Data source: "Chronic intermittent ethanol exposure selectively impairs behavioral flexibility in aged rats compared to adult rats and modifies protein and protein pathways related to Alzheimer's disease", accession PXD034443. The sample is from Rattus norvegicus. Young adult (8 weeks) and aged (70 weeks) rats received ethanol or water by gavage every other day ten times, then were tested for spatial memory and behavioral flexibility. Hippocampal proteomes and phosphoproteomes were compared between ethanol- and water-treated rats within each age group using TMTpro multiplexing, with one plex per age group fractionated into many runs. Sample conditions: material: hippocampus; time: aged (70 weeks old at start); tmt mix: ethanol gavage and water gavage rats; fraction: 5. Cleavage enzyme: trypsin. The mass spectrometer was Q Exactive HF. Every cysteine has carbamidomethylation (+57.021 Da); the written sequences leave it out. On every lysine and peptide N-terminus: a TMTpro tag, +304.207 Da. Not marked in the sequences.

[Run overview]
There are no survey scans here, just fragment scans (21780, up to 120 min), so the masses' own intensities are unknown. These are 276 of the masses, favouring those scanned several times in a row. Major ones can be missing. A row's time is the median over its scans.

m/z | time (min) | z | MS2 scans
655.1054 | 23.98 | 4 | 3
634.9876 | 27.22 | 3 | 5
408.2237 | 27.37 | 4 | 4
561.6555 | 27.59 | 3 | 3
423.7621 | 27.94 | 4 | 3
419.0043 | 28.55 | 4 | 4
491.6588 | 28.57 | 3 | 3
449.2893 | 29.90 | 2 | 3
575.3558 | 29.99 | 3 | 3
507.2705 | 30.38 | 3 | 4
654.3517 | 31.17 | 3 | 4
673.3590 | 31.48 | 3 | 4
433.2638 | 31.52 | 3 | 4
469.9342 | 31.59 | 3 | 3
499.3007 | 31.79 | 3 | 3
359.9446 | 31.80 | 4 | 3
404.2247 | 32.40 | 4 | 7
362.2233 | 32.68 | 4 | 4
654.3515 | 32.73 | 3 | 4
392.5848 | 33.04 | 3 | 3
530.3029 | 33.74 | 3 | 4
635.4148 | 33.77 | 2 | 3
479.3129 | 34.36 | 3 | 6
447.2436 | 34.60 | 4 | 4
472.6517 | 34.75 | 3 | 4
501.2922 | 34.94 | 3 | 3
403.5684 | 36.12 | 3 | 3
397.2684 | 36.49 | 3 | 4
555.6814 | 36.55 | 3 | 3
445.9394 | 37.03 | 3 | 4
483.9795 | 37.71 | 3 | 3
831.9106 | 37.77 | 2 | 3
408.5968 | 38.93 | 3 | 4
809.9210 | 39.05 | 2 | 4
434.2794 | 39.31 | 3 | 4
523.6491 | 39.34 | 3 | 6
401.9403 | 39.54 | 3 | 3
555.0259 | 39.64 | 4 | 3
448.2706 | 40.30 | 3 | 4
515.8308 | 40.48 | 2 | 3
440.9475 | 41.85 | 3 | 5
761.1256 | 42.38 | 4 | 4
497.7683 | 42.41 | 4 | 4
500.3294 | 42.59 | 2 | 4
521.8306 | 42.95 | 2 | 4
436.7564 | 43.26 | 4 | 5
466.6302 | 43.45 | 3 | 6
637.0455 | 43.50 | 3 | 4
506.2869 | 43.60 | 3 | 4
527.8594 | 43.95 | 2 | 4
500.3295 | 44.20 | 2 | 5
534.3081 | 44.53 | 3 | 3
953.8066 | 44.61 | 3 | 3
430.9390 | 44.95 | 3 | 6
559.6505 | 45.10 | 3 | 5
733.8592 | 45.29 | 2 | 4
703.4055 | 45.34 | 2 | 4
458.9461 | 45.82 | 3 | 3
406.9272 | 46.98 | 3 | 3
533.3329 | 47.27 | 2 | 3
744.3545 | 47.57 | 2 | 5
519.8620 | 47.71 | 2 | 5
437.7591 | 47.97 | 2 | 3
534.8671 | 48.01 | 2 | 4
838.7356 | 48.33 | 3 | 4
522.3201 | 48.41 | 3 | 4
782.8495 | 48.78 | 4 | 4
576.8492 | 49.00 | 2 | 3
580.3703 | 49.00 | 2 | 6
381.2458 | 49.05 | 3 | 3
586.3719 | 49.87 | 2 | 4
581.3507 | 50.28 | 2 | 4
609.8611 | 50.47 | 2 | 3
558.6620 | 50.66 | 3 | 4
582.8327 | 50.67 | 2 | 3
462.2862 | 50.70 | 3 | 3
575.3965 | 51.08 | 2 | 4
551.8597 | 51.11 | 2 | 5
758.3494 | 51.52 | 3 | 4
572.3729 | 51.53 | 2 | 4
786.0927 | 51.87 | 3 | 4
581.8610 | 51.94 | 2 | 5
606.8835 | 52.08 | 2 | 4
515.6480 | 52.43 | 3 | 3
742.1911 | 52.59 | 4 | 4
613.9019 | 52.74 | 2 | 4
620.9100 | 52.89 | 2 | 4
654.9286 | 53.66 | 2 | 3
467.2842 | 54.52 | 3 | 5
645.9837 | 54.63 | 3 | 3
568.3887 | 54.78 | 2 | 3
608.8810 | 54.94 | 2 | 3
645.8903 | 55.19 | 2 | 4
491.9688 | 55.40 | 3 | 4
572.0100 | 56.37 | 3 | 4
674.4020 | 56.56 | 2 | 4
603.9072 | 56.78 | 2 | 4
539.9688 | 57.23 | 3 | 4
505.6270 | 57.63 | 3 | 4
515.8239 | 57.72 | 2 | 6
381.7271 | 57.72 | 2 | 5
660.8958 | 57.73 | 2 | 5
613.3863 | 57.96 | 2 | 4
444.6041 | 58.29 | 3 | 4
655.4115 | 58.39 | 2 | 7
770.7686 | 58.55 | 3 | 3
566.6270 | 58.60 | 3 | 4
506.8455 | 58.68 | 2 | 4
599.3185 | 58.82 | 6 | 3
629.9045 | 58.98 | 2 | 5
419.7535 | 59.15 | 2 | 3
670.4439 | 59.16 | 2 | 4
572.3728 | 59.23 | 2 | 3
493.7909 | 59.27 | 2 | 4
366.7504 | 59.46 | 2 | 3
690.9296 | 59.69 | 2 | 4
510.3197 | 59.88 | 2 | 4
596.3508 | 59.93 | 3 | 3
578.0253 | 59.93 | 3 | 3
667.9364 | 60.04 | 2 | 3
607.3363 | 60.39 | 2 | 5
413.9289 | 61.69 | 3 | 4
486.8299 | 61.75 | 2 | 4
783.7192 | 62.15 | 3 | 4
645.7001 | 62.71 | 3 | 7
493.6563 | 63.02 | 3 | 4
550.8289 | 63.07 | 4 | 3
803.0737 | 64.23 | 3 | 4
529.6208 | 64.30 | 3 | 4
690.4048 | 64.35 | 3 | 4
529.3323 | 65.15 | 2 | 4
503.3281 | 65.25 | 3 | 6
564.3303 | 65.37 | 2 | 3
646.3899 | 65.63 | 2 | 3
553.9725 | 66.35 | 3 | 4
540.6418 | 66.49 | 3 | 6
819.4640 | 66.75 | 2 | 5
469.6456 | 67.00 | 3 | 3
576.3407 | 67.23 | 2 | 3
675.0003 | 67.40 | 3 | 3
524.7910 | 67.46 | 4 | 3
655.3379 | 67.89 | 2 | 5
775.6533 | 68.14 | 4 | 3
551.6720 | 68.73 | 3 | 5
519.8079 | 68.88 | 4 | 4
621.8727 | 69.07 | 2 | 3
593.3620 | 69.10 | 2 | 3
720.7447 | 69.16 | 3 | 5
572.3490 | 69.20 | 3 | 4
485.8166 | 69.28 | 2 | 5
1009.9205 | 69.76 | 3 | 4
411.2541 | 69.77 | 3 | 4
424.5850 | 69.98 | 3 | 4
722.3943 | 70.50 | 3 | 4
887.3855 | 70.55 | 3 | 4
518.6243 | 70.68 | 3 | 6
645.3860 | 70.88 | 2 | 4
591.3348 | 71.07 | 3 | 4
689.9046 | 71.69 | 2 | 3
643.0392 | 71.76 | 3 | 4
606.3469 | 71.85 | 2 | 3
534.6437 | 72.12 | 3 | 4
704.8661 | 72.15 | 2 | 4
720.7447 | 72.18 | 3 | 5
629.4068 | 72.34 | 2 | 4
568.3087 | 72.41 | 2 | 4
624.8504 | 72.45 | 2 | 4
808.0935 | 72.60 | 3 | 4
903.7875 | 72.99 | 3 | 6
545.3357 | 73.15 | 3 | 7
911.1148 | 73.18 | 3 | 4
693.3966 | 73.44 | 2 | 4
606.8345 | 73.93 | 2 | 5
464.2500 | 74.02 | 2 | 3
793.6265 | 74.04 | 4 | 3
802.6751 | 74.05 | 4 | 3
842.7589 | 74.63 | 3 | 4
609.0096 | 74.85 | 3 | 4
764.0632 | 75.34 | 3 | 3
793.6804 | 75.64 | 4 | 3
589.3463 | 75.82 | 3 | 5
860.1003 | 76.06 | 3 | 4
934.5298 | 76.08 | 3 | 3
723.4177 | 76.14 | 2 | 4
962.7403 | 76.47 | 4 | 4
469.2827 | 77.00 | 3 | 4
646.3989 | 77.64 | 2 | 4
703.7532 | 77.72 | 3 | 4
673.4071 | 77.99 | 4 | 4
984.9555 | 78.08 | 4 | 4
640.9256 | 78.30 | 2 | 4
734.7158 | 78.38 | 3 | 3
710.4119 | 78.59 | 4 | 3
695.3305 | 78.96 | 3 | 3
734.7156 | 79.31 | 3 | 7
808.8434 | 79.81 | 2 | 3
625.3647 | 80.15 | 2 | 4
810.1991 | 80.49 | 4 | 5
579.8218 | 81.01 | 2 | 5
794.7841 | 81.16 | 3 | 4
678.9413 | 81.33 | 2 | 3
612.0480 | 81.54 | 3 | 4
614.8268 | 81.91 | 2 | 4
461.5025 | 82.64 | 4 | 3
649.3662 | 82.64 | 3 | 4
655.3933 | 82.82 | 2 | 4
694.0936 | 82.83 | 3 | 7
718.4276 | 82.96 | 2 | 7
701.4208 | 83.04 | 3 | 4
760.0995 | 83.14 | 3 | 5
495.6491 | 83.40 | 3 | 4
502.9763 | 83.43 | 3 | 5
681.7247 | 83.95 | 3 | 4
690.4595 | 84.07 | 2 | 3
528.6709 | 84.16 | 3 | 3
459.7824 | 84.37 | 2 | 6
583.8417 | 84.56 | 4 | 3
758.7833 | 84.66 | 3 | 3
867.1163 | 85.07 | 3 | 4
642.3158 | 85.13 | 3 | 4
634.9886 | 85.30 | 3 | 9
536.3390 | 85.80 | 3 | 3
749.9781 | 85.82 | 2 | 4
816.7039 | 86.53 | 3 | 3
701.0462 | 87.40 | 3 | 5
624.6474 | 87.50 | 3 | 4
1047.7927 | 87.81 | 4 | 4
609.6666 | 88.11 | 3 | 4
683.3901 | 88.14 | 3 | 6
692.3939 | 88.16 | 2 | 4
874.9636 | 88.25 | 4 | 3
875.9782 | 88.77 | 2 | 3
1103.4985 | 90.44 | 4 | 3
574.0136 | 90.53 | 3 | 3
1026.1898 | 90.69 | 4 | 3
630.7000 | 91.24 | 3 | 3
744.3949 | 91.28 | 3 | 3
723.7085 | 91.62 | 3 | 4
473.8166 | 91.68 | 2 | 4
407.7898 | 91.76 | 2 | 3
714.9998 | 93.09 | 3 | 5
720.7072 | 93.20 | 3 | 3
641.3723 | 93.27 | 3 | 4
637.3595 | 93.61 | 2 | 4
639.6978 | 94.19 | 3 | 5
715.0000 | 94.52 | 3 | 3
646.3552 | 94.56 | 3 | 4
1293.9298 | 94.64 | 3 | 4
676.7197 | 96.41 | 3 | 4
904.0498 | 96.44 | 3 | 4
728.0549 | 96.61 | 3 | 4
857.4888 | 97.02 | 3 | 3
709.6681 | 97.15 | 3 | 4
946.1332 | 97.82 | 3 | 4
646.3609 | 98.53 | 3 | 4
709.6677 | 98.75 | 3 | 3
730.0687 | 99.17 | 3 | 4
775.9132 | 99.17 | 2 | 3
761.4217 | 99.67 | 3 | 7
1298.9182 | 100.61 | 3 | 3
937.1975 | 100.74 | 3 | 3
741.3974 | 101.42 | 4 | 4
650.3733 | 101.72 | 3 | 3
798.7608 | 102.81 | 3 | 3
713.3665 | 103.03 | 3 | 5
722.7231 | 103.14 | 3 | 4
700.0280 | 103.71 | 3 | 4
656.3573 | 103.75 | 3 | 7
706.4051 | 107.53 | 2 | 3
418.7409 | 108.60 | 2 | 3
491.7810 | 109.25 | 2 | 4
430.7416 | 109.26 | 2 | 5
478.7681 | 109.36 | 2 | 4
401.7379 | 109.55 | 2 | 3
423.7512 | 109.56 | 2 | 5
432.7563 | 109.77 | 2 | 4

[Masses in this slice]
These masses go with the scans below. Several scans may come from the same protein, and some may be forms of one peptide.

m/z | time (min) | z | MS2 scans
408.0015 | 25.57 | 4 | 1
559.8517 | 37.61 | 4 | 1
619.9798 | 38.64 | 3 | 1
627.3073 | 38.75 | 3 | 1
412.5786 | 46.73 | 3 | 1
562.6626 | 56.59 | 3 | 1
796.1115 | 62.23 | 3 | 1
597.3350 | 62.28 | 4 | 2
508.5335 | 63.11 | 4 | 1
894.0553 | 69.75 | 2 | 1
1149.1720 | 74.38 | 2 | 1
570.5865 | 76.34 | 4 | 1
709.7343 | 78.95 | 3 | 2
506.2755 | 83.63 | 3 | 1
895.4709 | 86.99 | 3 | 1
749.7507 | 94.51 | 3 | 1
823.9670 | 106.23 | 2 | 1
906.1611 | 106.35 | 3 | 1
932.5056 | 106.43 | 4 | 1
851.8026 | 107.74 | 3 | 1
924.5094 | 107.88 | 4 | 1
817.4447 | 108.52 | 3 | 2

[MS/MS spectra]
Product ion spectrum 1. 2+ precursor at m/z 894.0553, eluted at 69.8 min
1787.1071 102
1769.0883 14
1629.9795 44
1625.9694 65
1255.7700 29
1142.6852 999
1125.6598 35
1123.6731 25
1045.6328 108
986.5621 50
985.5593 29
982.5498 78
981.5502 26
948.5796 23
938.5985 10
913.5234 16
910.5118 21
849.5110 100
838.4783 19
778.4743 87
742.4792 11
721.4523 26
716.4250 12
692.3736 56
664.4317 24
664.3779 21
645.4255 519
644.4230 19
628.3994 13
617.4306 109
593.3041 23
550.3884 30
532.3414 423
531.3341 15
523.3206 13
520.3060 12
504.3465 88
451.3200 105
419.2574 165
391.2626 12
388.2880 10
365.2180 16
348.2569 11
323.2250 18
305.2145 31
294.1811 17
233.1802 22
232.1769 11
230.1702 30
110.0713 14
Peak assignments: 451.32 = y1+ +K; 550.39 = y2+ +V; 664.43 = y3+ +N; 721.45 = y4+ +G; 778.47 = y5+ +G; 849.51 = y6+ +A; 948.58 = y7+ +V; 1045.63 = y8+ +P; 523.32 = y8++; 1142.69 = y9+ +P; 1255.77 = y10+ +I; 419.26 = b1+ +N; 532.34 = b2+ +L; 645.43 = b3+ +I; 742.48 = b4+ +P; 938.60 = b6+ +PV; 1123.67 = b9+ +AGG; 1125.66 = y9-NH3+; 391.26 = a1+; 504.35 = a2+; 617.43 = a3+; 1787.11 = p+; 294.18 = PPV internal; 365.22 = PPVA internal; 305.21 = intact tag
Peptide call: NLIPPVAGGNVK (confident)
Source protein: Plexin-A4 (Plxna4, D3ZES7)

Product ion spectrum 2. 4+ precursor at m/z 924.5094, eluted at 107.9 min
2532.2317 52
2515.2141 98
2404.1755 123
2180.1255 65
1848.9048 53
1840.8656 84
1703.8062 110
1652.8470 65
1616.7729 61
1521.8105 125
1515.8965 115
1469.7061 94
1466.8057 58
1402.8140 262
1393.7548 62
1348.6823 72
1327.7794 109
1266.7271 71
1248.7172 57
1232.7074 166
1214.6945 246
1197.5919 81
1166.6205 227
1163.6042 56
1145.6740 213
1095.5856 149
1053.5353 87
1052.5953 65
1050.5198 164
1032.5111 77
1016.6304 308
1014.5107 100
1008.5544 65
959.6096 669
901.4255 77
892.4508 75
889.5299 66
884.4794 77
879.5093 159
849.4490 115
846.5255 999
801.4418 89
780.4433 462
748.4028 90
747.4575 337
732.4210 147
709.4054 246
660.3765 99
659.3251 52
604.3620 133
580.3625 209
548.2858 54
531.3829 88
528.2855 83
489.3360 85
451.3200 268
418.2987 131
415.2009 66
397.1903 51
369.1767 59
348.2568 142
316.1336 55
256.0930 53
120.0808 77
Peak assignments: 451.32 = y1+ +K; 580.36 = y2+ +E; 709.41 = y3+ +E; 780.44 = y4+ +A; 879.51 = y5+ +V; 1008.55 = y6+ +E; 1095.59 = y7+ +S; 1166.62 = y8+ +A; 1393.75 = y10+ +NI; 1521.81 = y12+ +GA; 1652.85 = y13+ +M; 2180.13 = y18+; 418.30 = b1+ +L; 531.38 = b2+ +I; 747.46 = b4+ +SE; 846.53 = b5+ +V; 959.61 = b6+ +I; 1016.63 = b7+ +G; 1145.67 = b8+ +E; 1232.71 = b9+ +S; 1402.81 = b11+ +LG; 1515.90 = b12+ +I; 1214.69 = b9-H2O+; 1327.78 = b10-H2O+; 316.13 = PMS internal; 415.20 = PMSV internal; 528.29 = PMSVL internal; 659.33 = PMSVLM internal
Peptide call: LISEVIGESLGIPMSVLMGANIASEVAEEK (confident)
Source protein: Glycerol-3-phosphate dehydrogenase [NAD(+)], cytoplasmic (Gpd1, O35077)

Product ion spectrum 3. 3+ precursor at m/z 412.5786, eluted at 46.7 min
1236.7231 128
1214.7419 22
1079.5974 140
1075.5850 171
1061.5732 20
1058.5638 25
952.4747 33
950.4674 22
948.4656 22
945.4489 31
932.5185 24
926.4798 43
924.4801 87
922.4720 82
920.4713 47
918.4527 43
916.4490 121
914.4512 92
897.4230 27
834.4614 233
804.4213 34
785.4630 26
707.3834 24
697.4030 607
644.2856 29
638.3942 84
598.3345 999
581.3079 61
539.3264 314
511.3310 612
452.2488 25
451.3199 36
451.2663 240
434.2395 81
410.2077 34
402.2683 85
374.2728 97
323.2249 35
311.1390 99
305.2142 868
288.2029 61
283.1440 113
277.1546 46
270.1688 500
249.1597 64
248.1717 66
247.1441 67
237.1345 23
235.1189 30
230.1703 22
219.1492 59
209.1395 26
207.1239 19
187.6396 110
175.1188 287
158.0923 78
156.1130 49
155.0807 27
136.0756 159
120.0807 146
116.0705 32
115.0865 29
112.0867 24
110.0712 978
Peak assignments: 175.12 = y1+ +R; 288.20 = y2+ +L; 451.27 = y3+ +Y; 598.33 = y4+ +F; 697.40 = y5+ +V; 834.46 = y6+ +H; 402.27 = b1+ +P; 539.33 = b2+ +H; 270.17 = b2++; 638.39 = b3+ +V; 785.46 = b4+ +F; 158.09 = y1-NH3+; 434.24 = y3-NH3+; 581.31 = y4-NH3+; 374.27 = a1+; 511.33 = a2+; 209.14 = HV-CO internal; 219.15 = VF-CO internal; 237.13 = HV internal; 247.14 = VF internal; 249.16 = YL-CO internal; 277.15 = YL internal; 283.14 = FY-CO internal; 311.14 = FY internal; 410.21 = VFY internal; 110.07 = imm H; 112.09 = imm R-NH3; 120.08 = imm F; 136.08 = imm Y; 305.21 = intact tag
Peptide call: PHVFYLR (confident)
Source protein: PH and SEC7 domain-containing protein 1 (Psd, Q9ESQ7)

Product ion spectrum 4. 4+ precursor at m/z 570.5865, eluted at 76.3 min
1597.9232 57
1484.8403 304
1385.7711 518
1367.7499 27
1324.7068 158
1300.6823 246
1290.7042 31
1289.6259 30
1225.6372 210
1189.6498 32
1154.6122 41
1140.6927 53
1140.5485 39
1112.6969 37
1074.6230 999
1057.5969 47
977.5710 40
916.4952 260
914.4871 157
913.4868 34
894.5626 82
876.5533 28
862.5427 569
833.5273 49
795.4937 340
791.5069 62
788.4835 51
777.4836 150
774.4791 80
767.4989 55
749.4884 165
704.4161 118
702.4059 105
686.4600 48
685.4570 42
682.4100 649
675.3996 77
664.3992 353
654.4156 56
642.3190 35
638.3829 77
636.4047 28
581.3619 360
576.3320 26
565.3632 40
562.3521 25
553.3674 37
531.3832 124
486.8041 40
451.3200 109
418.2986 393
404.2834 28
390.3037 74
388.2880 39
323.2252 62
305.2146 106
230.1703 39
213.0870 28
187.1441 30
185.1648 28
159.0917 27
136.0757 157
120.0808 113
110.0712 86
Peak assignments: 451.32 = y1+ +K; 791.51 = y4+ +PSR; 862.54 = y5+ +A; 977.57 = y6+ +D; 1074.62 = y7+ +P; 1189.65 = y8+ +D; 1385.77 = y10+ +LT(-h2o); 1484.84 = y11+ +V; 1597.92 = y12+ +L; 418.30 = b1+ +L; 581.36 = b2+ +Y; 682.41 = b3+ +T; 795.49 = b4+ +L; 894.56 = b5+ +V; 774.48 = y4-NH3+; 1057.60 = y7-NH3+; 1367.75 = y10-H2O+; 664.40 = b3-H2O+; 777.48 = b4-H2O+; 876.55 = b5-H2O+; 390.30 = a1+; 553.37 = a2+; 654.42 = a3+; 767.50 = a4+; 213.09 = DP internal; 136.08 = imm Y; 305.21 = intact tag
Peptide call: LYTLVLT(-h2o)DPDAPSRK (likely) / LYTLVLTD(-h2o)PDAPSRK (unlikely)
The site of the modification is ambiguous.
Source protein: Phosphatidylethanolamine-binding protein 1 (Pebp1, P31044), if the peptide is right

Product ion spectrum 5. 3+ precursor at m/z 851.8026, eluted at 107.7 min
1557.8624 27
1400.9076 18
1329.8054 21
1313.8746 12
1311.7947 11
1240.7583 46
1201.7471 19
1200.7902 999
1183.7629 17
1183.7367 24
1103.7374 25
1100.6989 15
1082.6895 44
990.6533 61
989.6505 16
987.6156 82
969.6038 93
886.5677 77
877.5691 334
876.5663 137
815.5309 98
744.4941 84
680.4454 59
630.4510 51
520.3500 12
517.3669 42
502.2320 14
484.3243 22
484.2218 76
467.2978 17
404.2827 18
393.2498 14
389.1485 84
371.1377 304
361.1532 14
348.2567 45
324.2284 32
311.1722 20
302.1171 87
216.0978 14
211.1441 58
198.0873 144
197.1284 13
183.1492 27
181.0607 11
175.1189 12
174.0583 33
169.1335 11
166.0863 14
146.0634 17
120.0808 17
Peak assignments: 166.09 = y1+ +F; 404.28 = b1+ +V; 517.37 = b2+ +I; 630.45 = b3+ +I; 744.49 = b4+ +N; 815.53 = b5+ +A; 886.57 = b6+ +A; 987.62 = b7+ +T; 1100.70 = b8+ +L; 1201.75 = b9+ +T; 1329.81 = b11+ +GA; 969.60 = b7-H2O+; 1082.69 = b8-H2O+; 1183.74 = b9-H2O+; 1240.76 = b10-H2O+; 1311.79 = b11-H2O+; 1557.86 = b13-H2O+; 198.09 = SGA-H2O internal; 216.10 = SGA internal; 361.15 = TGAM internal; 120.08 = imm F
Peptide call: VIINAATLTGAMDVALGSGATGVF (probable)
Source protein: Cytosol aminopeptidase (Lap3, Q68FS4)

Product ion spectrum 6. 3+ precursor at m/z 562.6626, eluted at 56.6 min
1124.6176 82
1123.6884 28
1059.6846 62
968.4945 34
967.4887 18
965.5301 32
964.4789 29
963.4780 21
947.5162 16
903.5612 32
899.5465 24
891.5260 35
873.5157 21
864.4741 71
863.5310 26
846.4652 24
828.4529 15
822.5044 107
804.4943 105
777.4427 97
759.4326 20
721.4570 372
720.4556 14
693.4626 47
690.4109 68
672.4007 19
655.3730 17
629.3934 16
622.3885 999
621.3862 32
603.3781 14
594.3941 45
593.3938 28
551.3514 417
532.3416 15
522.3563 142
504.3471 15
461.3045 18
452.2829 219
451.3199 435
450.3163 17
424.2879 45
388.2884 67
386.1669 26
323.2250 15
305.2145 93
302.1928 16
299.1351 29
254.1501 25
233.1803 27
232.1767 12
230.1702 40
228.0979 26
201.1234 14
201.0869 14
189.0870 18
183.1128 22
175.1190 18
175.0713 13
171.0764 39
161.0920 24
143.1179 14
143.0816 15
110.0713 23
Peak assignments: 451.32 = y1+ +K; 522.36 = y2+ +A; 593.39 = y3+ +A; 690.41 = y4+ +N(-nh3); 777.44 = y5+ +S; 864.47 = y6+ +S; 965.53 = y7+ +T; 452.28 = b1+ +F; 551.35 = b2+ +V; 622.39 = b3+ +A; 721.46 = b4+ +V; 822.50 = b5+ +T; 504.35 = y2-H2O+; 672.40 = y4-H2O+; 759.43 = y5-H2O+; 846.47 = y6-H2O+; 947.52 = y7-H2O+; 804.49 = b5-H2O+; 891.53 = b6-H2O+; 424.29 = a1+; 594.39 = a3+; 693.46 = a4+; 143.08 = AA internal; 161.09 = TS-CO internal; 171.08 = TS-H2O internal; 175.07 = SS internal; 183.11 = VT-H2O internal; 189.09 = TS internal; 201.12 = VT internal; 305.21 = intact tag
Peptide call: FVAVTSSN(-nh3)AAK (likely)
Source protein: Dihydropyrimidinase-related protein 5 (Dpysl5, Q9JHU0), if the peptide is right

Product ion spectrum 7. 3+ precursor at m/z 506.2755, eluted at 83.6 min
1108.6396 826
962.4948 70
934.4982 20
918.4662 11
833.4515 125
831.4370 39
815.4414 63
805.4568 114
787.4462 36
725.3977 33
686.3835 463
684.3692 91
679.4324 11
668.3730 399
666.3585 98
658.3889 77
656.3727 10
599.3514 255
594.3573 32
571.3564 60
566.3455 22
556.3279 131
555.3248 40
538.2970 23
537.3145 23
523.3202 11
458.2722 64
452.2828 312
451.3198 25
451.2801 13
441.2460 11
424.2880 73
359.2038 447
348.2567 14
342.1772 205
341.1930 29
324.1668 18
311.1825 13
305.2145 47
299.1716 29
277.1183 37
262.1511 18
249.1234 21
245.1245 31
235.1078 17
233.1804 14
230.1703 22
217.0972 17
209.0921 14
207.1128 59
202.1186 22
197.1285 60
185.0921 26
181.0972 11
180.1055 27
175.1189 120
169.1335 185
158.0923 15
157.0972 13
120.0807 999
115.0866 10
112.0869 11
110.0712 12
Peak assignments: 175.12 = y1+ +R; 262.15 = y2+ +S; 359.20 = y3+ +P; 180.11 = y3++; 458.27 = y4+ +V; 555.32 = y5+ +P; 684.37 = y6+ +E; 831.44 = y7+ +F; 918.47 = y8+ +S; 452.28 = b1+ +F; 599.35 = b2+ +F; 686.38 = b3+ +S; 833.45 = b4+ +F; 962.49 = b5+ +E; 158.09 = y1-NH3+; 245.12 = y2-NH3+; 341.19 = y3-H2O+; 342.18 = y3-NH3+; 441.25 = y4-NH3+; 537.31 = y5-H2O+; 538.30 = y5-NH3+; 666.36 = y6-H2O+; 668.37 = b3-H2O+; 815.44 = b4-H2O+; 424.29 = a1+; 571.36 = a2+; 658.39 = a3+; 805.46 = a4+; 934.50 = a5+; 157.10 = PS-CO internal; 169.13 = PV-CO internal; 185.09 = PS internal; 197.13 = PV internal; 207.11 = FS-CO internal; 217.10 = FS-H2O internal; 235.11 = FS internal; 249.12 = FE-CO internal; 277.12 = FE internal; 112.09 = imm R-NH3; 120.08 = imm F; 305.21 = intact tag
Peptide call: FFSFEPVPSR (confident)
Source protein: Glycerophosphodiester phosphodiesterase 1 (Gde1, Q9JL55)

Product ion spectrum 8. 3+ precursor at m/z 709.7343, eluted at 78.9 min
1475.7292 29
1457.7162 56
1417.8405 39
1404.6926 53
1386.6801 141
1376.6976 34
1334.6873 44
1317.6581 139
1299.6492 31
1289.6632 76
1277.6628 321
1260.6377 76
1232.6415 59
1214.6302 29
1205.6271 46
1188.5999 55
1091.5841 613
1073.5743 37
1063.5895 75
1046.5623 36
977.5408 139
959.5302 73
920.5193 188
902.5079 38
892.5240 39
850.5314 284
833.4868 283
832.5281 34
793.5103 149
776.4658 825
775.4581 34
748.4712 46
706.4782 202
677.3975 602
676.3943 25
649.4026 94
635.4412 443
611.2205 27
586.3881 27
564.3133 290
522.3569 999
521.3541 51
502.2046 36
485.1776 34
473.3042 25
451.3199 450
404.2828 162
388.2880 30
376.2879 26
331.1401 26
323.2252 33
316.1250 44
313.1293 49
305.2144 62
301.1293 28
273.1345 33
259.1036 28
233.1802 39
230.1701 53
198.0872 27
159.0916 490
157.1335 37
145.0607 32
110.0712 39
Peak assignments: 451.32 = y1+ +K; 522.36 = y2+ +A; 635.44 = y3+ +I; 706.48 = y4+ +A; 793.51 = y5+ +S; 850.53 = y6+ +G; 404.28 = b1+ +V; 564.31 = b2+ +C; 677.40 = b3+ +I; 776.47 = b4+ +V; 833.49 = b5+ +G; 920.52 = b6+ +S; 977.54 = b7+ +G; 1091.58 = b8+ +N; 1277.66 = b9+ +W; 1334.69 = b10+ +G; 832.53 = y6-H2O+; 902.51 = b6-H2O+; 959.53 = b7-H2O+; 1073.57 = b8-H2O+; 1260.64 = b9-NH3+; 1317.66 = b10-NH3+; 1404.69 = b11-NH3+; 1475.73 = b12-NH3+; 376.29 = a1+; 649.40 = a3+; 748.47 = a4+; 892.52 = a6+; 1063.59 = a8+; 145.06 = GS internal; 259.10 = SGN internal; 273.13 = NW-CO internal; 301.13 = NW internal; 313.13 = WGS-H2O internal; 316.13 = GSGN internal; 331.14 = WGS internal; 159.09 = imm W; 305.21 = intact tag
Peptide call: VCIVGSGNWGSAIAK (confident)
Source protein: Glycerol-3-phosphate dehydrogenase [NAD(+)], cytoplasmic (Gpd1, O35077)

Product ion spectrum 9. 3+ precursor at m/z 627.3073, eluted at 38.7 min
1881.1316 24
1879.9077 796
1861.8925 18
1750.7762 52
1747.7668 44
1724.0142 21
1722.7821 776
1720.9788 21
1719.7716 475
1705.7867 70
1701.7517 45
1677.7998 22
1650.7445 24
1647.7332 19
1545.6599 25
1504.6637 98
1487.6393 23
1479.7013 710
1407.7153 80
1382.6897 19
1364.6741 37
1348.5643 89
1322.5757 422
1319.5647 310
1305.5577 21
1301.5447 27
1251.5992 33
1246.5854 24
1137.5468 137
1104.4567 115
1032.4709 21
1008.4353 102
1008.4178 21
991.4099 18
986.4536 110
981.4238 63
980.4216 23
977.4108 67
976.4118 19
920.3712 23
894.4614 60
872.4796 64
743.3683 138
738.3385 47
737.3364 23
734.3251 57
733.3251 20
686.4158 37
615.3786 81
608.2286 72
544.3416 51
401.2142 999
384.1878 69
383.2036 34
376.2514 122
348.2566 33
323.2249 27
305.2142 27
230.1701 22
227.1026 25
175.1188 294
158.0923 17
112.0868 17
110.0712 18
Peak assignments: 175.12 = y1+ +R; 401.21 = y3+ +PE; 743.37 = y6+ +VQD; 986.45 = y9+ +AGD; 1504.66 = y15+; 376.25 = b1+ +A; 544.34 = b3+ +PA; 615.38 = b4+ +A; 686.42 = b5+ +A; 894.46 = b7+ +AD(na); 1137.55 = b10+ +AGD; 1364.67 = b12+ +VQ; 1479.70 = b13+ +D; 1705.79 = b15+ +PE; 158.09 = y1-NH3+; 383.20 = y3-H2O+; 384.19 = y3-NH3+; 1487.64 = y15-NH3+; 348.26 = a1+; 1677.80 = a15+; 1879.91 = p+; 227.10 = PE internal; 112.09 = imm R-NH3; 305.21 = intact tag
Peptide call: APAAAADAGDVQDPER, carrying a sodium ion in place of a proton (+21.982 Da) at an undetermined site (probable)
Source protein: Similar to human chromosome 1 open reading frame 198 (C19h1orf198, D3ZY47)

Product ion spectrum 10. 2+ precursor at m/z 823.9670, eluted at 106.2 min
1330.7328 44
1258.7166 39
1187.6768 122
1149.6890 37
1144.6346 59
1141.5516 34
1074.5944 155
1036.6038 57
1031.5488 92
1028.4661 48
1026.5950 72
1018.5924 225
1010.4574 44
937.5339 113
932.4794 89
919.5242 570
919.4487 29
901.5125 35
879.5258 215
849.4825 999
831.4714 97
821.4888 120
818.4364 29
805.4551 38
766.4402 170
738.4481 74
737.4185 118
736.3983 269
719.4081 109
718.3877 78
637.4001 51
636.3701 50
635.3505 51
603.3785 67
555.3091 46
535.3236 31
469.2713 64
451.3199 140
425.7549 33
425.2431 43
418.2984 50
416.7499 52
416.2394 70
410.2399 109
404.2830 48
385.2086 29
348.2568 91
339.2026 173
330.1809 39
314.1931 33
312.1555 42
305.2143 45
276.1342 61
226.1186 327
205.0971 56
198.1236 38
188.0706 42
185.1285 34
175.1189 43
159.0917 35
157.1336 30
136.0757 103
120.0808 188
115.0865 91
Peak assignments: 205.10 = y1+ +W; 276.13 = y2+ +A; 418.30 = b1+ +L; 635.35 = b3+ +GC; 736.40 = b4+ +T; 849.48 = b5+ +L; 1074.59 = b7+ +PQ; 1187.68 = b8+ +L; 1258.72 = b9+ +A; 718.39 = b4-H2O+; 831.47 = b5-H2O+; 821.49 = a5+; 339.20 = LPQ internal; 410.24 = PQLA internal; 159.09 = imm W; 305.21 = intact tag
Peptide call: LGCTLPQLAIAW (confident)
Source protein: Voltage-gated potassium channel subunit beta-2 (Kcnab2, P62483)

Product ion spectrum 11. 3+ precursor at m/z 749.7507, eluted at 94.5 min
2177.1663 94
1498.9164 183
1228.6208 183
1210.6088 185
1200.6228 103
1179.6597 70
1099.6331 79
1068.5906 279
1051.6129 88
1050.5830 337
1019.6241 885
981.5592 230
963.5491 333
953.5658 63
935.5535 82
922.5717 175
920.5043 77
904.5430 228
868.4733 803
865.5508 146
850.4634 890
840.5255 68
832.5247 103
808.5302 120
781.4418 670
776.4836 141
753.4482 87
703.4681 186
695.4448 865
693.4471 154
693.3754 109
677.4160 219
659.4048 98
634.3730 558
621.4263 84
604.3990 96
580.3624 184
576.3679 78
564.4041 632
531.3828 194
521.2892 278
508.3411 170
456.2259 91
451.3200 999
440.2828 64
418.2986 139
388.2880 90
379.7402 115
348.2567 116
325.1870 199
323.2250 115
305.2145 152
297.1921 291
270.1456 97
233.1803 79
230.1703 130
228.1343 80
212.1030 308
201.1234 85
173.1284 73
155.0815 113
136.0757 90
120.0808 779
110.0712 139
Peak assignments: 451.32 = y1+ +K; 564.40 = y2+ +L; 695.44 = y3+ +M; 808.53 = y4+ +I; 865.55 = y5+ +G; 922.57 = y6+ +G; 1019.62 = y7+ +P; 1179.66 = y8+ +C; 521.29 = b2+ +TD; 634.37 = b3+ +L; 781.44 = b4+ +F; 868.47 = b5+ +S; 981.56 = b6+ +I; 1068.59 = b7+ +S; 1228.62 = b8+ +C; 850.46 = b5-H2O+; 963.55 = b6-H2O+; 1050.58 = b7-H2O+; 1210.61 = b8-H2O+; 753.45 = a4+; 953.57 = a6+; 1200.62 = a8+; 155.08 = PG internal; 173.13 = SI-CO internal; 201.12 = SI internal; 212.10 = PGG internal; 228.13 = GGI internal; 325.19 = PGGI internal; 456.23 = PGGIM internal; 120.08 = imm F; 305.21 = intact tag
Peptide call: TDLFSISCPGGIMLK (confident)
Source protein: Apolipoprotein M (Apom, P14630)

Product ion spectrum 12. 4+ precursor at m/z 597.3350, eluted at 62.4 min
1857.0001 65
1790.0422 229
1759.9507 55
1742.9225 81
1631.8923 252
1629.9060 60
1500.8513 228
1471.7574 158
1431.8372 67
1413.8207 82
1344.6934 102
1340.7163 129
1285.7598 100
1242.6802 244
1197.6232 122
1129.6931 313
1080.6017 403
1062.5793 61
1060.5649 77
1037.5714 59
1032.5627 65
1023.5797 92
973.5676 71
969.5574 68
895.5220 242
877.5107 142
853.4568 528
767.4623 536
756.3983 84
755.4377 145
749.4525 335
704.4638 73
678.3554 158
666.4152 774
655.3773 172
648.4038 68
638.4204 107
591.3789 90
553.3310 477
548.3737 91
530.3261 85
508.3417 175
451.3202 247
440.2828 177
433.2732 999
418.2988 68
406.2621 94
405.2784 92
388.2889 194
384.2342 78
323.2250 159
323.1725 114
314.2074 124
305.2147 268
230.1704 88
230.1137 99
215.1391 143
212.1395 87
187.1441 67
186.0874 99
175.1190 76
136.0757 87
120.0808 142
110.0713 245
Peak assignments: 175.12 = y1+ +R; 756.40 = y6+; 853.46 = y7+ +P; 1285.76 = y8+ +K; 1413.82 = y9+ +Q; 1500.85 = y10+ +S; 1631.89 = y11+ +M; 1759.95 = y12+ +Q; 1857.00 = y13+ +P; 433.27 = b1+ +Q; 530.33 = b2+ +P; 755.44 = b4+ +PQ; 1742.92 = y12-NH3+; 405.28 = a1+; 323.17 = PPQ internal; 648.40 = SQK internal; 120.08 = imm F; 305.21 = intact tag
Peptide call: QPPQMSQKPSFVTFR (confident)
Source protein: Plexin-A4 (Plxna4, D3ZES7)

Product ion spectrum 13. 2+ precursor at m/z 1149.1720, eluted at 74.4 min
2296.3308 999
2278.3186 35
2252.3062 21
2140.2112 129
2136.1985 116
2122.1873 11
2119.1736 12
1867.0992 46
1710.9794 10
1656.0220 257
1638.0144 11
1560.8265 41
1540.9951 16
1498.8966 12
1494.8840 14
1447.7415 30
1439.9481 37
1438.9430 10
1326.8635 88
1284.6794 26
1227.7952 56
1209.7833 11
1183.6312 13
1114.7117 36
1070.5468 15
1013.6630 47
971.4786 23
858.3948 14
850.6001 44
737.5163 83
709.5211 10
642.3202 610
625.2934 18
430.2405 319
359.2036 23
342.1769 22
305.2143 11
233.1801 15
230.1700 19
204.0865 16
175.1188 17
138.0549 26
Peak assignments: 175.12 = y1+ +R; 359.20 = y3+ +PS; 430.24 = y4+ +A; 642.32 = y6+ +PD; 858.39 = y8+ +TD; 971.48 = y9+ +L; 1070.55 = y10+ +V; 1183.63 = y11+ +L; 1284.68 = y12+ +T; 1447.74 = y13+ +Y; 1560.83 = y14+ +L; 737.52 = b1+ +K; 850.60 = b2+ +L; 1013.66 = b3+ +Y; 1114.71 = b4+ +T; 1227.80 = b5+ +L; 1326.86 = b6+ +V; 1439.95 = b7+ +L; 1541.00 = b8+ +T; 1656.02 = b9+ +D; 342.18 = y3-NH3+; 625.29 = y6-NH3+; 1209.78 = b5-H2O+; 1638.01 = b9-H2O+; 709.52 = a1+; 305.21 = intact tag
Peptide call: KLYTLVLTDPDAPSR (confident)
Source protein: Phosphatidylethanolamine-binding protein 1 (Pebp1, P31044)

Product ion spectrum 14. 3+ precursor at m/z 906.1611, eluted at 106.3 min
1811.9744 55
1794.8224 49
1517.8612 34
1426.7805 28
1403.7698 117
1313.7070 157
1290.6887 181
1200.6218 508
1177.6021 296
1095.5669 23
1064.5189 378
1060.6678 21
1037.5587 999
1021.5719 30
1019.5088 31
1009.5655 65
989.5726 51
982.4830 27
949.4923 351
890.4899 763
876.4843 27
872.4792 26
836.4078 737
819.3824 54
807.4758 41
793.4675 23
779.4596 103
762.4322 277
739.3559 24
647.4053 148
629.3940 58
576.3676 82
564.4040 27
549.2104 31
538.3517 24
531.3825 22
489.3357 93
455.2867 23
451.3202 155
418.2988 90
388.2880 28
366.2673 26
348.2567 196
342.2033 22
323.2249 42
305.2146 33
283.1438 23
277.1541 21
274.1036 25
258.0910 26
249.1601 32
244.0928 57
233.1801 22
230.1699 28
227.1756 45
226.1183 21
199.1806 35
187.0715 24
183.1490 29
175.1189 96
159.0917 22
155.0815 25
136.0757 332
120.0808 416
Peak assignments: 175.12 = y1+ +R; 739.36 = y5+; 836.41 = y6+ +P; 949.49 = y7+ +I; 1064.52 = y8+ +D; 1177.60 = y9+ +L; 1290.69 = y10+ +L; 1403.77 = y11+ +L; 418.30 = b1+ +L; 489.34 = b2+ +A; 576.37 = b3+ +S; 647.41 = b4+ +A; 762.43 = b5+ +D; 890.49 = b6+ +Q; 1037.56 = b7+ +F; 1200.62 = b8+ +Y; 1313.71 = b9+ +I; 1426.78 = b10+ +L; 819.38 = y6-NH3+; 629.39 = b4-H2O+; 872.48 = b6-H2O+; 1009.57 = a7+; 187.07 = AD internal; 199.18 = IL-CO internal; 227.18 = IL internal; 244.09 = DQ internal; 249.16 = YI-CO internal; 258.09 = PC internal; 274.10 = SAD internal; 277.15 = YI internal; 342.20 = LLD internal; 455.29 = LLLD internal; 549.21 = PCYQ internal; 120.08 = imm F; 136.08 = imm Y; 305.21 = intact tag
Peptide call: LASADQFYILLLDIPCYQLR (confident)
Source protein: Inverted formin 2 (Inf2, A0ABK0LVR6)

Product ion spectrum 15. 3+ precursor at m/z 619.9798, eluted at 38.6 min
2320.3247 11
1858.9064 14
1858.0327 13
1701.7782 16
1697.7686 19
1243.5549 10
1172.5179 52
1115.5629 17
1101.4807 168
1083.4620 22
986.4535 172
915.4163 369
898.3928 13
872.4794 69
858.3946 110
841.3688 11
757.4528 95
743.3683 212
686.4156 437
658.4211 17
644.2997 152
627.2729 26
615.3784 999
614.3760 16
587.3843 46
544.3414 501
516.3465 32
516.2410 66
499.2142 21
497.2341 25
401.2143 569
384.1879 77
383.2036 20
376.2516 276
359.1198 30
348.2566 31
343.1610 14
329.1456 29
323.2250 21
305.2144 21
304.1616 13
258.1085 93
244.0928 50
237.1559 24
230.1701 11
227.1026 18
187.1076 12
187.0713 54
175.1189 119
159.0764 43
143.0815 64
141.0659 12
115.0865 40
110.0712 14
Relative to scan 9, this peptide measures about 21.98 Da lighter. Recurring here: scan 9's b1+, b3+, b4+, b5+, y1+, y3+, y6+ and y9+. Moved by the same mass: scan 9's b7+ to 872.48, b10+ to 1115.56.
Peak assignments: 175.12 = y1+ +R; 304.16 = y2+ +E; 401.21 = y3+ +P; 516.24 = y4+ +D; 644.30 = y5+ +Q; 743.37 = y6+ +V; 858.39 = y7+ +D; 915.42 = y8+ +G; 986.45 = y9+ +A; 1101.48 = y10+ +D; 1172.52 = y11+ +A; 1243.55 = y12+ +A; 376.25 = b1+ +A; 544.34 = b3+ +PA; 615.38 = b4+ +A; 686.42 = b5+ +A; 757.45 = b6+ +A; 872.48 = b7+ +D; 1115.56 = b10+ +AGD; 383.20 = y3-H2O+; 384.19 = y3-NH3+; 499.21 = y4-NH3+; 627.27 = y5-NH3+; 841.37 = y7-NH3+; 898.39 = y8-NH3+; 1083.46 = y10-H2O+; 348.26 = a1+; 516.35 = a3+; 587.38 = a4+; 658.42 = a5+; 115.09 = AA-CO internal; 143.08 = AA internal; 159.08 = AD-CO internal; 187.07 = AD internal; 227.10 = PE internal; 244.09 = QD internal; 258.11 = AAD internal; 329.15 = AAAD internal; 343.16 = DVQ internal; 359.12 = DAGD internal; 497.23 = PAAAAD internal; 305.21 = intact tag
Peptide call: APAAAADAGDVQDPER (confident)
Source protein: Similar to human chromosome 1 open reading frame 198 (C19h1orf198, D3ZY47)

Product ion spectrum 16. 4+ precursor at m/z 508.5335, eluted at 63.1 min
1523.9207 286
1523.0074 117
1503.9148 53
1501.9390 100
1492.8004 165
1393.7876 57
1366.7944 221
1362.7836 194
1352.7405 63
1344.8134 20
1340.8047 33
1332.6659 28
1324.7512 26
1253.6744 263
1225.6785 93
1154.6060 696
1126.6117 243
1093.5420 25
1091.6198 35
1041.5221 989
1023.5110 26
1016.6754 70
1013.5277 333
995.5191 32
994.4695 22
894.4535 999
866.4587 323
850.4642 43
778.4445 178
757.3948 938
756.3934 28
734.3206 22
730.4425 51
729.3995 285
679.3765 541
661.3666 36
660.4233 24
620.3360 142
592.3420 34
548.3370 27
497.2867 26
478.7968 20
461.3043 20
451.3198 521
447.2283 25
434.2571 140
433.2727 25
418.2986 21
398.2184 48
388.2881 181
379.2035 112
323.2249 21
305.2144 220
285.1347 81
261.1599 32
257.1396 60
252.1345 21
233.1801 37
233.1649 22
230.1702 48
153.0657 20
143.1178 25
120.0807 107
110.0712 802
Peak assignments: 451.32 = y1+ +K; 679.38 = y3+ +N(-nh3)M; 778.44 = y4+ +V; 434.26 = b1+ +E; 620.34 = b2+ +W; 757.39 = b3+ +H; 379.20 = b3++; 894.45 = b4+ +H; 1041.52 = b5+ +F; 1154.61 = b6+ +L; 1253.67 = b7+ +V; 1352.74 = b8+ +V; 661.37 = y3-H2O+; 1023.51 = b5-H2O+; 592.34 = a2+; 729.40 = a3+; 866.46 = a4+; 1013.53 = a5+; 1126.61 = a6+; 1225.68 = a7+; 1324.75 = a8+; 233.16 = FL-CO internal; 257.14 = HF-CO internal; 261.16 = FL internal; 285.13 = HF internal; 398.22 = HFL internal; 497.29 = HFLV internal; 110.07 = imm H; 120.08 = imm F; 305.21 = intact tag
Peptide call: EWHHFLVVN(-nh3)MK (likely)
Source protein: Phosphatidylethanolamine-binding protein 1 (Pebp1, P31044), if the peptide is right

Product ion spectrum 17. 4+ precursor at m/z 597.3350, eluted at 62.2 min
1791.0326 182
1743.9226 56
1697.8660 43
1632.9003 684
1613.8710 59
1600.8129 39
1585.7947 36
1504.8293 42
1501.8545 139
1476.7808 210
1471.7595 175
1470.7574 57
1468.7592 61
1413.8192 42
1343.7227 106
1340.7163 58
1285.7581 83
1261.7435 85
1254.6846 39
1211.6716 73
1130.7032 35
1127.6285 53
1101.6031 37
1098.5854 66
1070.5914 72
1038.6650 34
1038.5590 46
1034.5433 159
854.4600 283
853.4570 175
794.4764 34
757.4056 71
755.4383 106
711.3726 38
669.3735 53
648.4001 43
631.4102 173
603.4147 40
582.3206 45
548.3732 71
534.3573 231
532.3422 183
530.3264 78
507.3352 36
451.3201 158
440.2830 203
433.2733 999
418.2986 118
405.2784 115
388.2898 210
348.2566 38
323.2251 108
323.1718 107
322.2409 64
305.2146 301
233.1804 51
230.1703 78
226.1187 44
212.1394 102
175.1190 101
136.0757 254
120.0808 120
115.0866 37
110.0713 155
Same precursor as scan 12 and at about the same time. The peaks in common include scan 12's b1+, b2+, b4+, y1+, y7+, y8+ and y9+.
Peak assignments: 175.12 = y1+ +R; 669.37 = y5+; 853.46 = y7+ +PS; 1285.76 = y8+ +K; 1413.82 = y9+ +Q; 433.27 = b1+ +Q; 530.33 = b2+ +P; 755.44 = b4+ +PQ; 405.28 = a1+; 323.17 = PPQ internal; 648.40 = SQK internal; 120.08 = imm F; 305.21 = intact tag
Peptide call: QPPQMSQKPSFVTFR (confident)
Source protein: Plexin-A4 (Plxna4, D3ZES7)

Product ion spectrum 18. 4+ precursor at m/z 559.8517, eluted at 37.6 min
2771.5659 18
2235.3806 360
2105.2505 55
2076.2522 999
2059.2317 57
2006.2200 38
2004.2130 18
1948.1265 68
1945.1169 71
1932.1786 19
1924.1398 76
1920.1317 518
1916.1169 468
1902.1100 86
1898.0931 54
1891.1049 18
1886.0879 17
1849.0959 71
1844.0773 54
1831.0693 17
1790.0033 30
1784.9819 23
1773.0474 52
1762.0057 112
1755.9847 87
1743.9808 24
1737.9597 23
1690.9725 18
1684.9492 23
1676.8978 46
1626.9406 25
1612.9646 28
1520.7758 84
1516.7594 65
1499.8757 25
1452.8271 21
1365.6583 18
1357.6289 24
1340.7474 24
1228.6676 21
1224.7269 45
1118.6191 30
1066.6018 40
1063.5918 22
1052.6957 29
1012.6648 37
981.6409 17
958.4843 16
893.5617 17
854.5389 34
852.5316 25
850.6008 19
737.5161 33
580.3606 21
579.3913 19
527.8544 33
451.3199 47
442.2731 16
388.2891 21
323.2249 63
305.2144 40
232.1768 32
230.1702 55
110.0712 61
Peak assignments: 451.32 = y1+ +K; 580.36 = y2+ +E; 1012.66 = y3+ +K; 1499.88 = y7+; 737.52 = b1+ +K; 850.60 = b2+ +I; 981.64 = b3+ +M; 1224.73 = b5+ +QD; 305.21 = intact tag
Peptide call: KIMQDKEK (probable)
Source protein: Similar to human chromosome 1 open reading frame 198 (C19h1orf198, D3ZY47)

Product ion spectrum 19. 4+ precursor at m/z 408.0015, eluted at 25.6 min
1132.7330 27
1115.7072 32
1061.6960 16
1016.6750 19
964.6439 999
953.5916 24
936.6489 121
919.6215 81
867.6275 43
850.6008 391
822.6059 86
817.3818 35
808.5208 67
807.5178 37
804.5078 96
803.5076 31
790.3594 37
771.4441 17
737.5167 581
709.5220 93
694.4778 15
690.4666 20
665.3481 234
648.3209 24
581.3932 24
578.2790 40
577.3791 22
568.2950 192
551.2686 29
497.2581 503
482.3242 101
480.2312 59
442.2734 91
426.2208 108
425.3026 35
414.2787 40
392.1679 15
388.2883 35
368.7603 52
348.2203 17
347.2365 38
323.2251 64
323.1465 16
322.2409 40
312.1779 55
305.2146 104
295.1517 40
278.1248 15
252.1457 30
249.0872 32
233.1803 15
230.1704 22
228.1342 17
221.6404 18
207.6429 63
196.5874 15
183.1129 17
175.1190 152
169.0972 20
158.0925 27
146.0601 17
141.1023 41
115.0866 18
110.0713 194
Peak assignments: 175.12 = y1+ +R; 312.18 = y2+ +H; 426.22 = y3+ +N; 497.26 = y4+ +A; 568.30 = y5+ +A; 665.35 = y6+ +P; 737.52 = b1+ +K; 850.60 = b2+ +L; 964.64 = b3+ +N; 1061.70 = b4+ +P; 1132.73 = b5+ +A; 158.09 = y1-NH3+; 295.15 = y2-NH3+; 480.23 = y4-NH3+; 551.27 = y5-NH3+; 648.32 = y6-NH3+; 1115.71 = b5-NH3+; 709.52 = a1+; 822.61 = a2+; 936.65 = a3+; 141.10 = PA-CO internal; 169.10 = PA internal; 228.13 = LN internal; 323.15 = ANH internal; 110.07 = imm H; 305.21 = intact tag
Peptide call: KLNPAANHR (confident)
Source protein: Glycerophosphodiester phosphodiesterase 1 (Gde1, Q9JL55)

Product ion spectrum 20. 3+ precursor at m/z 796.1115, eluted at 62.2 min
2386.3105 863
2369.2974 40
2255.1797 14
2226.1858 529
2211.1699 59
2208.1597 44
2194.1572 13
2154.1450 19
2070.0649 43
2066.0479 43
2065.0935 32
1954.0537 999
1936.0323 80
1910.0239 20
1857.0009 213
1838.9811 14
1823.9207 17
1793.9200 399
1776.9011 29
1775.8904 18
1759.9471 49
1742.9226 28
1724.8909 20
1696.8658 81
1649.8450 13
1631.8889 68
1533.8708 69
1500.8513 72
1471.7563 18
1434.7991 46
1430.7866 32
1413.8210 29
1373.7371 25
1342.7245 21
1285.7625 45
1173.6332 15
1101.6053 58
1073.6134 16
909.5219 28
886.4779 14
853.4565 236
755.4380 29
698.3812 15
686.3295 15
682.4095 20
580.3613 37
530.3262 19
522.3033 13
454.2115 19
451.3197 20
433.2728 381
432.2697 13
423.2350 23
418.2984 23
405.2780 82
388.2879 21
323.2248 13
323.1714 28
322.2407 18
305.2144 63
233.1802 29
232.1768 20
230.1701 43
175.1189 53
Same neutral mass as scan 12, in a different charge state and at about the same time. The peaks in common include that scan's y1+, y7+, y8+, y9+, y10+, y11+, y12+ and y13+.
Peak assignments: 175.12 = y1+ +R; 423.24 = y3+ +TF; 522.30 = y4+ +V; 853.46 = y7+ +PSF; 1285.76 = y8+ +K; 1413.82 = y9+ +Q; 1500.85 = y10+ +S; 1631.89 = y11+ +M; 1759.95 = y12+ +Q; 1857.00 = y13+ +P; 1954.05 = y14+ +P; 433.27 = b1+ +Q; 530.33 = b2+ +P; 755.44 = b4+ +PQ; 886.48 = b5+ +M; 1533.87 = b8+ +SQK; 1742.92 = y12-NH3+; 1838.98 = y13-H2O+; 1936.03 = y14-H2O+; 405.28 = a1+; 2386.31 = p+; 323.17 = PPQ internal; 454.21 = PPQM internal; 305.21 = intact tag
Peptide call: QPPQMSQKPSFVTFR (confident)
Source protein: Plexin-A4 (Plxna4, D3ZES7)

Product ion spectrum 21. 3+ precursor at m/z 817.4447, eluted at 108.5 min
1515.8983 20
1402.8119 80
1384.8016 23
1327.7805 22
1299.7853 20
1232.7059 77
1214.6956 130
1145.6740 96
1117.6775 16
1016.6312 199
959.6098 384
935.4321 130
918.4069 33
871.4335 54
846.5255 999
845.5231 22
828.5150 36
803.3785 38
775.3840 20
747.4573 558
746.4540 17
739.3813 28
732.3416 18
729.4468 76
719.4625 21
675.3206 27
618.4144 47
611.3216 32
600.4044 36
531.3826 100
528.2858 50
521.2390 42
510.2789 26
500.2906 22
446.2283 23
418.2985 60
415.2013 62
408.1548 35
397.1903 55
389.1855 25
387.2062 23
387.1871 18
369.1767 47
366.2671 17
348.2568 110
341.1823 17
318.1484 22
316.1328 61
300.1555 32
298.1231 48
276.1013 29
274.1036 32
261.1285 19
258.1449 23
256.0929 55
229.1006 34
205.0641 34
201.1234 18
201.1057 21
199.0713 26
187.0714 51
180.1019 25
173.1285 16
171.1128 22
Against scan 2, this peptide measures about 1244.70 Da lighter. Recurring here: that scan's b4+, b5+, b6+, b7+, b8+, b9+, b11+ and b12+. Shifted by that mass: scan 2's y13+ to 408.15 (y4+ here), y18+ to 935.43 (y9+ here).
Peak assignments: 408.15 = y4+; 521.24 = y5+ +L; 935.43 = y9+; 418.30 = b1+ +L; 531.38 = b2+ +I; 618.41 = b3+ +S; 747.46 = b4+ +E; 846.53 = b5+ +V; 959.61 = b6+ +I; 1016.63 = b7+ +G; 1145.67 = b8+ +E; 1232.71 = b9+ +S; 1402.81 = b11+ +LG; 1515.90 = b12+ +I; 187.07 = y2-NH3+; 871.43 = y9-CH4SO+; 918.41 = y9-NH3+; 600.40 = b3-H2O+; 729.45 = b4-H2O+; 828.52 = b5-H2O+; 1214.70 = b9-H2O+; 1327.78 = b10-H2O+; 1384.80 = b11-H2O+; 719.46 = a4+; 1117.68 = a8+; 171.11 = IG internal; 173.13 = IS-CO internal; 201.11 = PM-CO internal; 201.12 = IS internal; 205.06 = M(ox)G internal; 229.10 = PM internal; 256.09 = GES-H2O internal; 258.14 = SLG internal; 261.13 = LM(ox) internal; 274.10 = GES internal; 276.10 = M(ox)GA internal; 298.12 = PMS-H2O internal; 300.16 = IGE internal; 316.13 = PMS internal; 318.15 = MSV internal; 387.19 = IGES internal; 389.19 = LM(ox)GA internal; 415.20 = PMSV internal; 528.29 = PMSVL internal; 675.32 = PMSVLM(ox) internal
Peptide call: LISEVIGESLGIPMSVLM(ox)GAN (confident)
Source protein: Glycerol-3-phosphate dehydrogenase [NAD(+)], cytoplasmic (Gpd1, O35077)

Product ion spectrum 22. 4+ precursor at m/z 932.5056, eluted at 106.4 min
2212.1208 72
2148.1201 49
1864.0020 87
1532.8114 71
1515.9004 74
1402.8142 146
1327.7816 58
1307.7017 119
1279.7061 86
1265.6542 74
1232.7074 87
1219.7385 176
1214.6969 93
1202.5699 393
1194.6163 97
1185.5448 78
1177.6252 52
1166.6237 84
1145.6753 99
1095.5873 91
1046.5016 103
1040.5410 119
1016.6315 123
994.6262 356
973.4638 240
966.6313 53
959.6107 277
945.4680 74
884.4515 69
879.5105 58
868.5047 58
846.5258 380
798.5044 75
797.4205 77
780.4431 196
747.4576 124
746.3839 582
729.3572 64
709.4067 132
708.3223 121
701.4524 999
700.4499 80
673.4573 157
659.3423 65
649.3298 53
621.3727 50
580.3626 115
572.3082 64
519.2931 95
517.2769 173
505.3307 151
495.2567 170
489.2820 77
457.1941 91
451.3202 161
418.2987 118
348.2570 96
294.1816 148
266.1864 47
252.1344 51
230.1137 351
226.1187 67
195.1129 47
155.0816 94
Relative to scan 2, the neutral mass is about 31.98 Da heavier. The peaks in common include scan 2's b12+, y1+, y2+, y3+, y4+, y5+, y7+ and y8+. Shifted by that mass: scan 2's y18+ to 2212.12.
Peak assignments: 451.32 = y1+ +K; 580.36 = y2+ +E; 709.41 = y3+ +E; 780.44 = y4+ +A; 879.51 = y5+ +V; 1095.59 = y7+ +SE; 1166.62 = y8+ +A; 1279.71 = y9+ +I; 2212.12 = y18+; 418.30 = b1+ +L; 747.46 = b4+ +ISE; 846.53 = b5+ +V; 959.61 = b6+ +I; 1016.63 = b7+ +G; 1145.68 = b8+ +E; 1232.71 = b9+ +S; 1402.81 = b11+ +LG; 1515.90 = b12+ +I; 2148.12 = y18-CH4SO+; 1214.70 = b9-H2O+; 1327.78 = b10-H2O+; 1864.00 = p++
Peptide call: LISEVIGESLGIPM(ox)SVLM(ox)GANIASEVAEEK (confident)
Source protein: Glycerol-3-phosphate dehydrogenase [NAD(+)], cytoplasmic (Gpd1, O35077)

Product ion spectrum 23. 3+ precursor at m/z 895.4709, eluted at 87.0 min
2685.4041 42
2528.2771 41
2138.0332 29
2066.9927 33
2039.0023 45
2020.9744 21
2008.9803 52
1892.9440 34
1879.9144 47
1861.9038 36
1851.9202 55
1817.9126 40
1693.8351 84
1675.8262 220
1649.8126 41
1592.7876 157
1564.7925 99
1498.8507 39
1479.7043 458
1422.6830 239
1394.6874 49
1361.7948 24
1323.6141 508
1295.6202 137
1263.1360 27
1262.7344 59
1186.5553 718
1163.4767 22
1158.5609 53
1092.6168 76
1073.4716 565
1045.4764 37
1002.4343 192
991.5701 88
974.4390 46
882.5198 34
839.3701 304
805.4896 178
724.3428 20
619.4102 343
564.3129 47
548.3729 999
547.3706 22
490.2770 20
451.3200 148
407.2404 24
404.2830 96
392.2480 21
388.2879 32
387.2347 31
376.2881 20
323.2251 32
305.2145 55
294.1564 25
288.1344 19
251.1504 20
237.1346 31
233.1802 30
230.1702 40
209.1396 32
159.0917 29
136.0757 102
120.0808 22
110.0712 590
Peak assignments: 451.32 = y1+ +K; 548.37 = y2+ +P; 619.41 = y3+ +A; 805.49 = y4+ +W; 991.57 = y5+ +W; 1092.62 = y6+ +T; 1361.79 = y9+ +VGI; 1498.85 = y10+ +H; 404.28 = b1+ +V; 564.31 = b2+ +C; 724.34 = b3+ +C; 839.37 = b4+ +D; 1002.43 = b5+ +Y; 1073.47 = b6+ +A; 1186.56 = b7+ +L; 1323.61 = b8+ +H; 1422.68 = b9+ +V; 1479.70 = b10+ +G; 1592.79 = b11+ +I; 1693.84 = b12+ +T; 1879.91 = b13+ +W; 1675.83 = b12-H2O+; 1861.90 = b13-H2O+; 376.29 = a1+; 974.44 = a5+; 1045.48 = a6+; 1158.56 = a7+; 1295.62 = a8+; 1394.69 = a9+; 1564.79 = a11+; 1851.92 = a13+; 209.14 = HV-CO internal; 237.13 = HV internal; 251.15 = LH internal; 288.13 = TW internal; 294.16 = HVG internal; 407.24 = LHVG internal; 110.07 = imm H; 136.08 = imm Y; 159.09 = imm W; 305.21 = intact tag
Peptide call: VCCDYALHVGITWWAPK (confident)
Source protein: Dihydropyrimidinase-related protein 5 (Dpysl5, Q9JHU0)

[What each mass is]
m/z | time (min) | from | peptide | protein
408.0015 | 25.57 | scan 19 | KLNPAANHR | Gde1
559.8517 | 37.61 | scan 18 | KIMQDKEK | C19h1orf198
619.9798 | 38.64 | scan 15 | APAAAADAGDVQDPER | C19h1orf198
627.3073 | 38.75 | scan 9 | APAAAADAGDVQDPER with a sodium ion in place of a proton (+21.982 Da); the site is not settled | C19h1orf198
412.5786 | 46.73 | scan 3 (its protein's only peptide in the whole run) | PHVFYLR | Psd (rests on one peptide)
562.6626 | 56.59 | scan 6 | FVAVTSSN(-nh3)AAK (uncertain) | Dpysl5, if the peptide is right
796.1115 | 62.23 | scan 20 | QPPQMSQKPSFVTFR | Plxna4
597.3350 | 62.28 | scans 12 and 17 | QPPQMSQKPSFVTFR | Plxna4
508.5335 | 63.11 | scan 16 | EWHHFLVVN(-nh3)MK (uncertain) | Pebp1, if the peptide is right
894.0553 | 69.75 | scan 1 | NLIPPVAGGNVK | Plxna4
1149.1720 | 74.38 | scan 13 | KLYTLVLTDPDAPSR | Pebp1
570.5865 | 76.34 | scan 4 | LYTLVLT(-h2o)DPDAPSRK (uncertain) | Pebp1, if the peptide is right
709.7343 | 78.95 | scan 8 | VCIVGSGNWGSAIAK | Gpd1
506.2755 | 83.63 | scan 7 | FFSFEPVPSR | Gde1
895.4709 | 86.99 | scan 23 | VCCDYALHVGITWWAPK | Dpysl5
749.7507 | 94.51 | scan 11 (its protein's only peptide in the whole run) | TDLFSISCPGGIMLK | Apom (rests on one peptide)
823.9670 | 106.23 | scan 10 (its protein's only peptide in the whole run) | LGCTLPQLAIAW | Kcnab2 (rests on one peptide)
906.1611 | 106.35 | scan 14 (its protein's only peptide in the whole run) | LASADQFYILLLDIPCYQLR | Inf2 (rests on one peptide)
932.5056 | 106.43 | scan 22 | LISEVIGESLGIPM(ox)SVLM(ox)GANIASEVAEEK | Gpd1
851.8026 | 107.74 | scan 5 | VIINAATLTGAMDVALGSGATGVF | Lap3
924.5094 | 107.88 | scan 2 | LISEVIGESLGIPMSVLMGANIASEVAEEK | Gpd1
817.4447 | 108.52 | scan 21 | LISEVIGESLGIPMSVLM(ox)GAN | Gpd1

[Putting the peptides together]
- Scans 1, 12, 17 and 20: 2 peptides of Plexin-A4 (Plxna4, D3ZES7). These scans cover residues 29-43 and 1166-1177 of its 1893 residues.
- Scans 2, 8, 21 and 22: 3 peptides of Glycerol-3-phosphate dehydrogenase [NAD(+)], cytoplasmic (Gpd1, O35077). These scans cover residues 6-20 and 131-160 of its 349 residues.
- Scans 7 and 19: 2 peptides of Glycerophosphodiester phosphodiesterase 1 (Gde1, Q9JL55). These scans cover residues 44-53 and 136-144 of its 331 residues.
- Scans 9, 15 and 18: 2 peptides of Similar to human chromosome 1 open reading frame 198 (C19h1orf198, D3ZY47). These scans cover residues 42-49 and 79-94 of its 324 residues.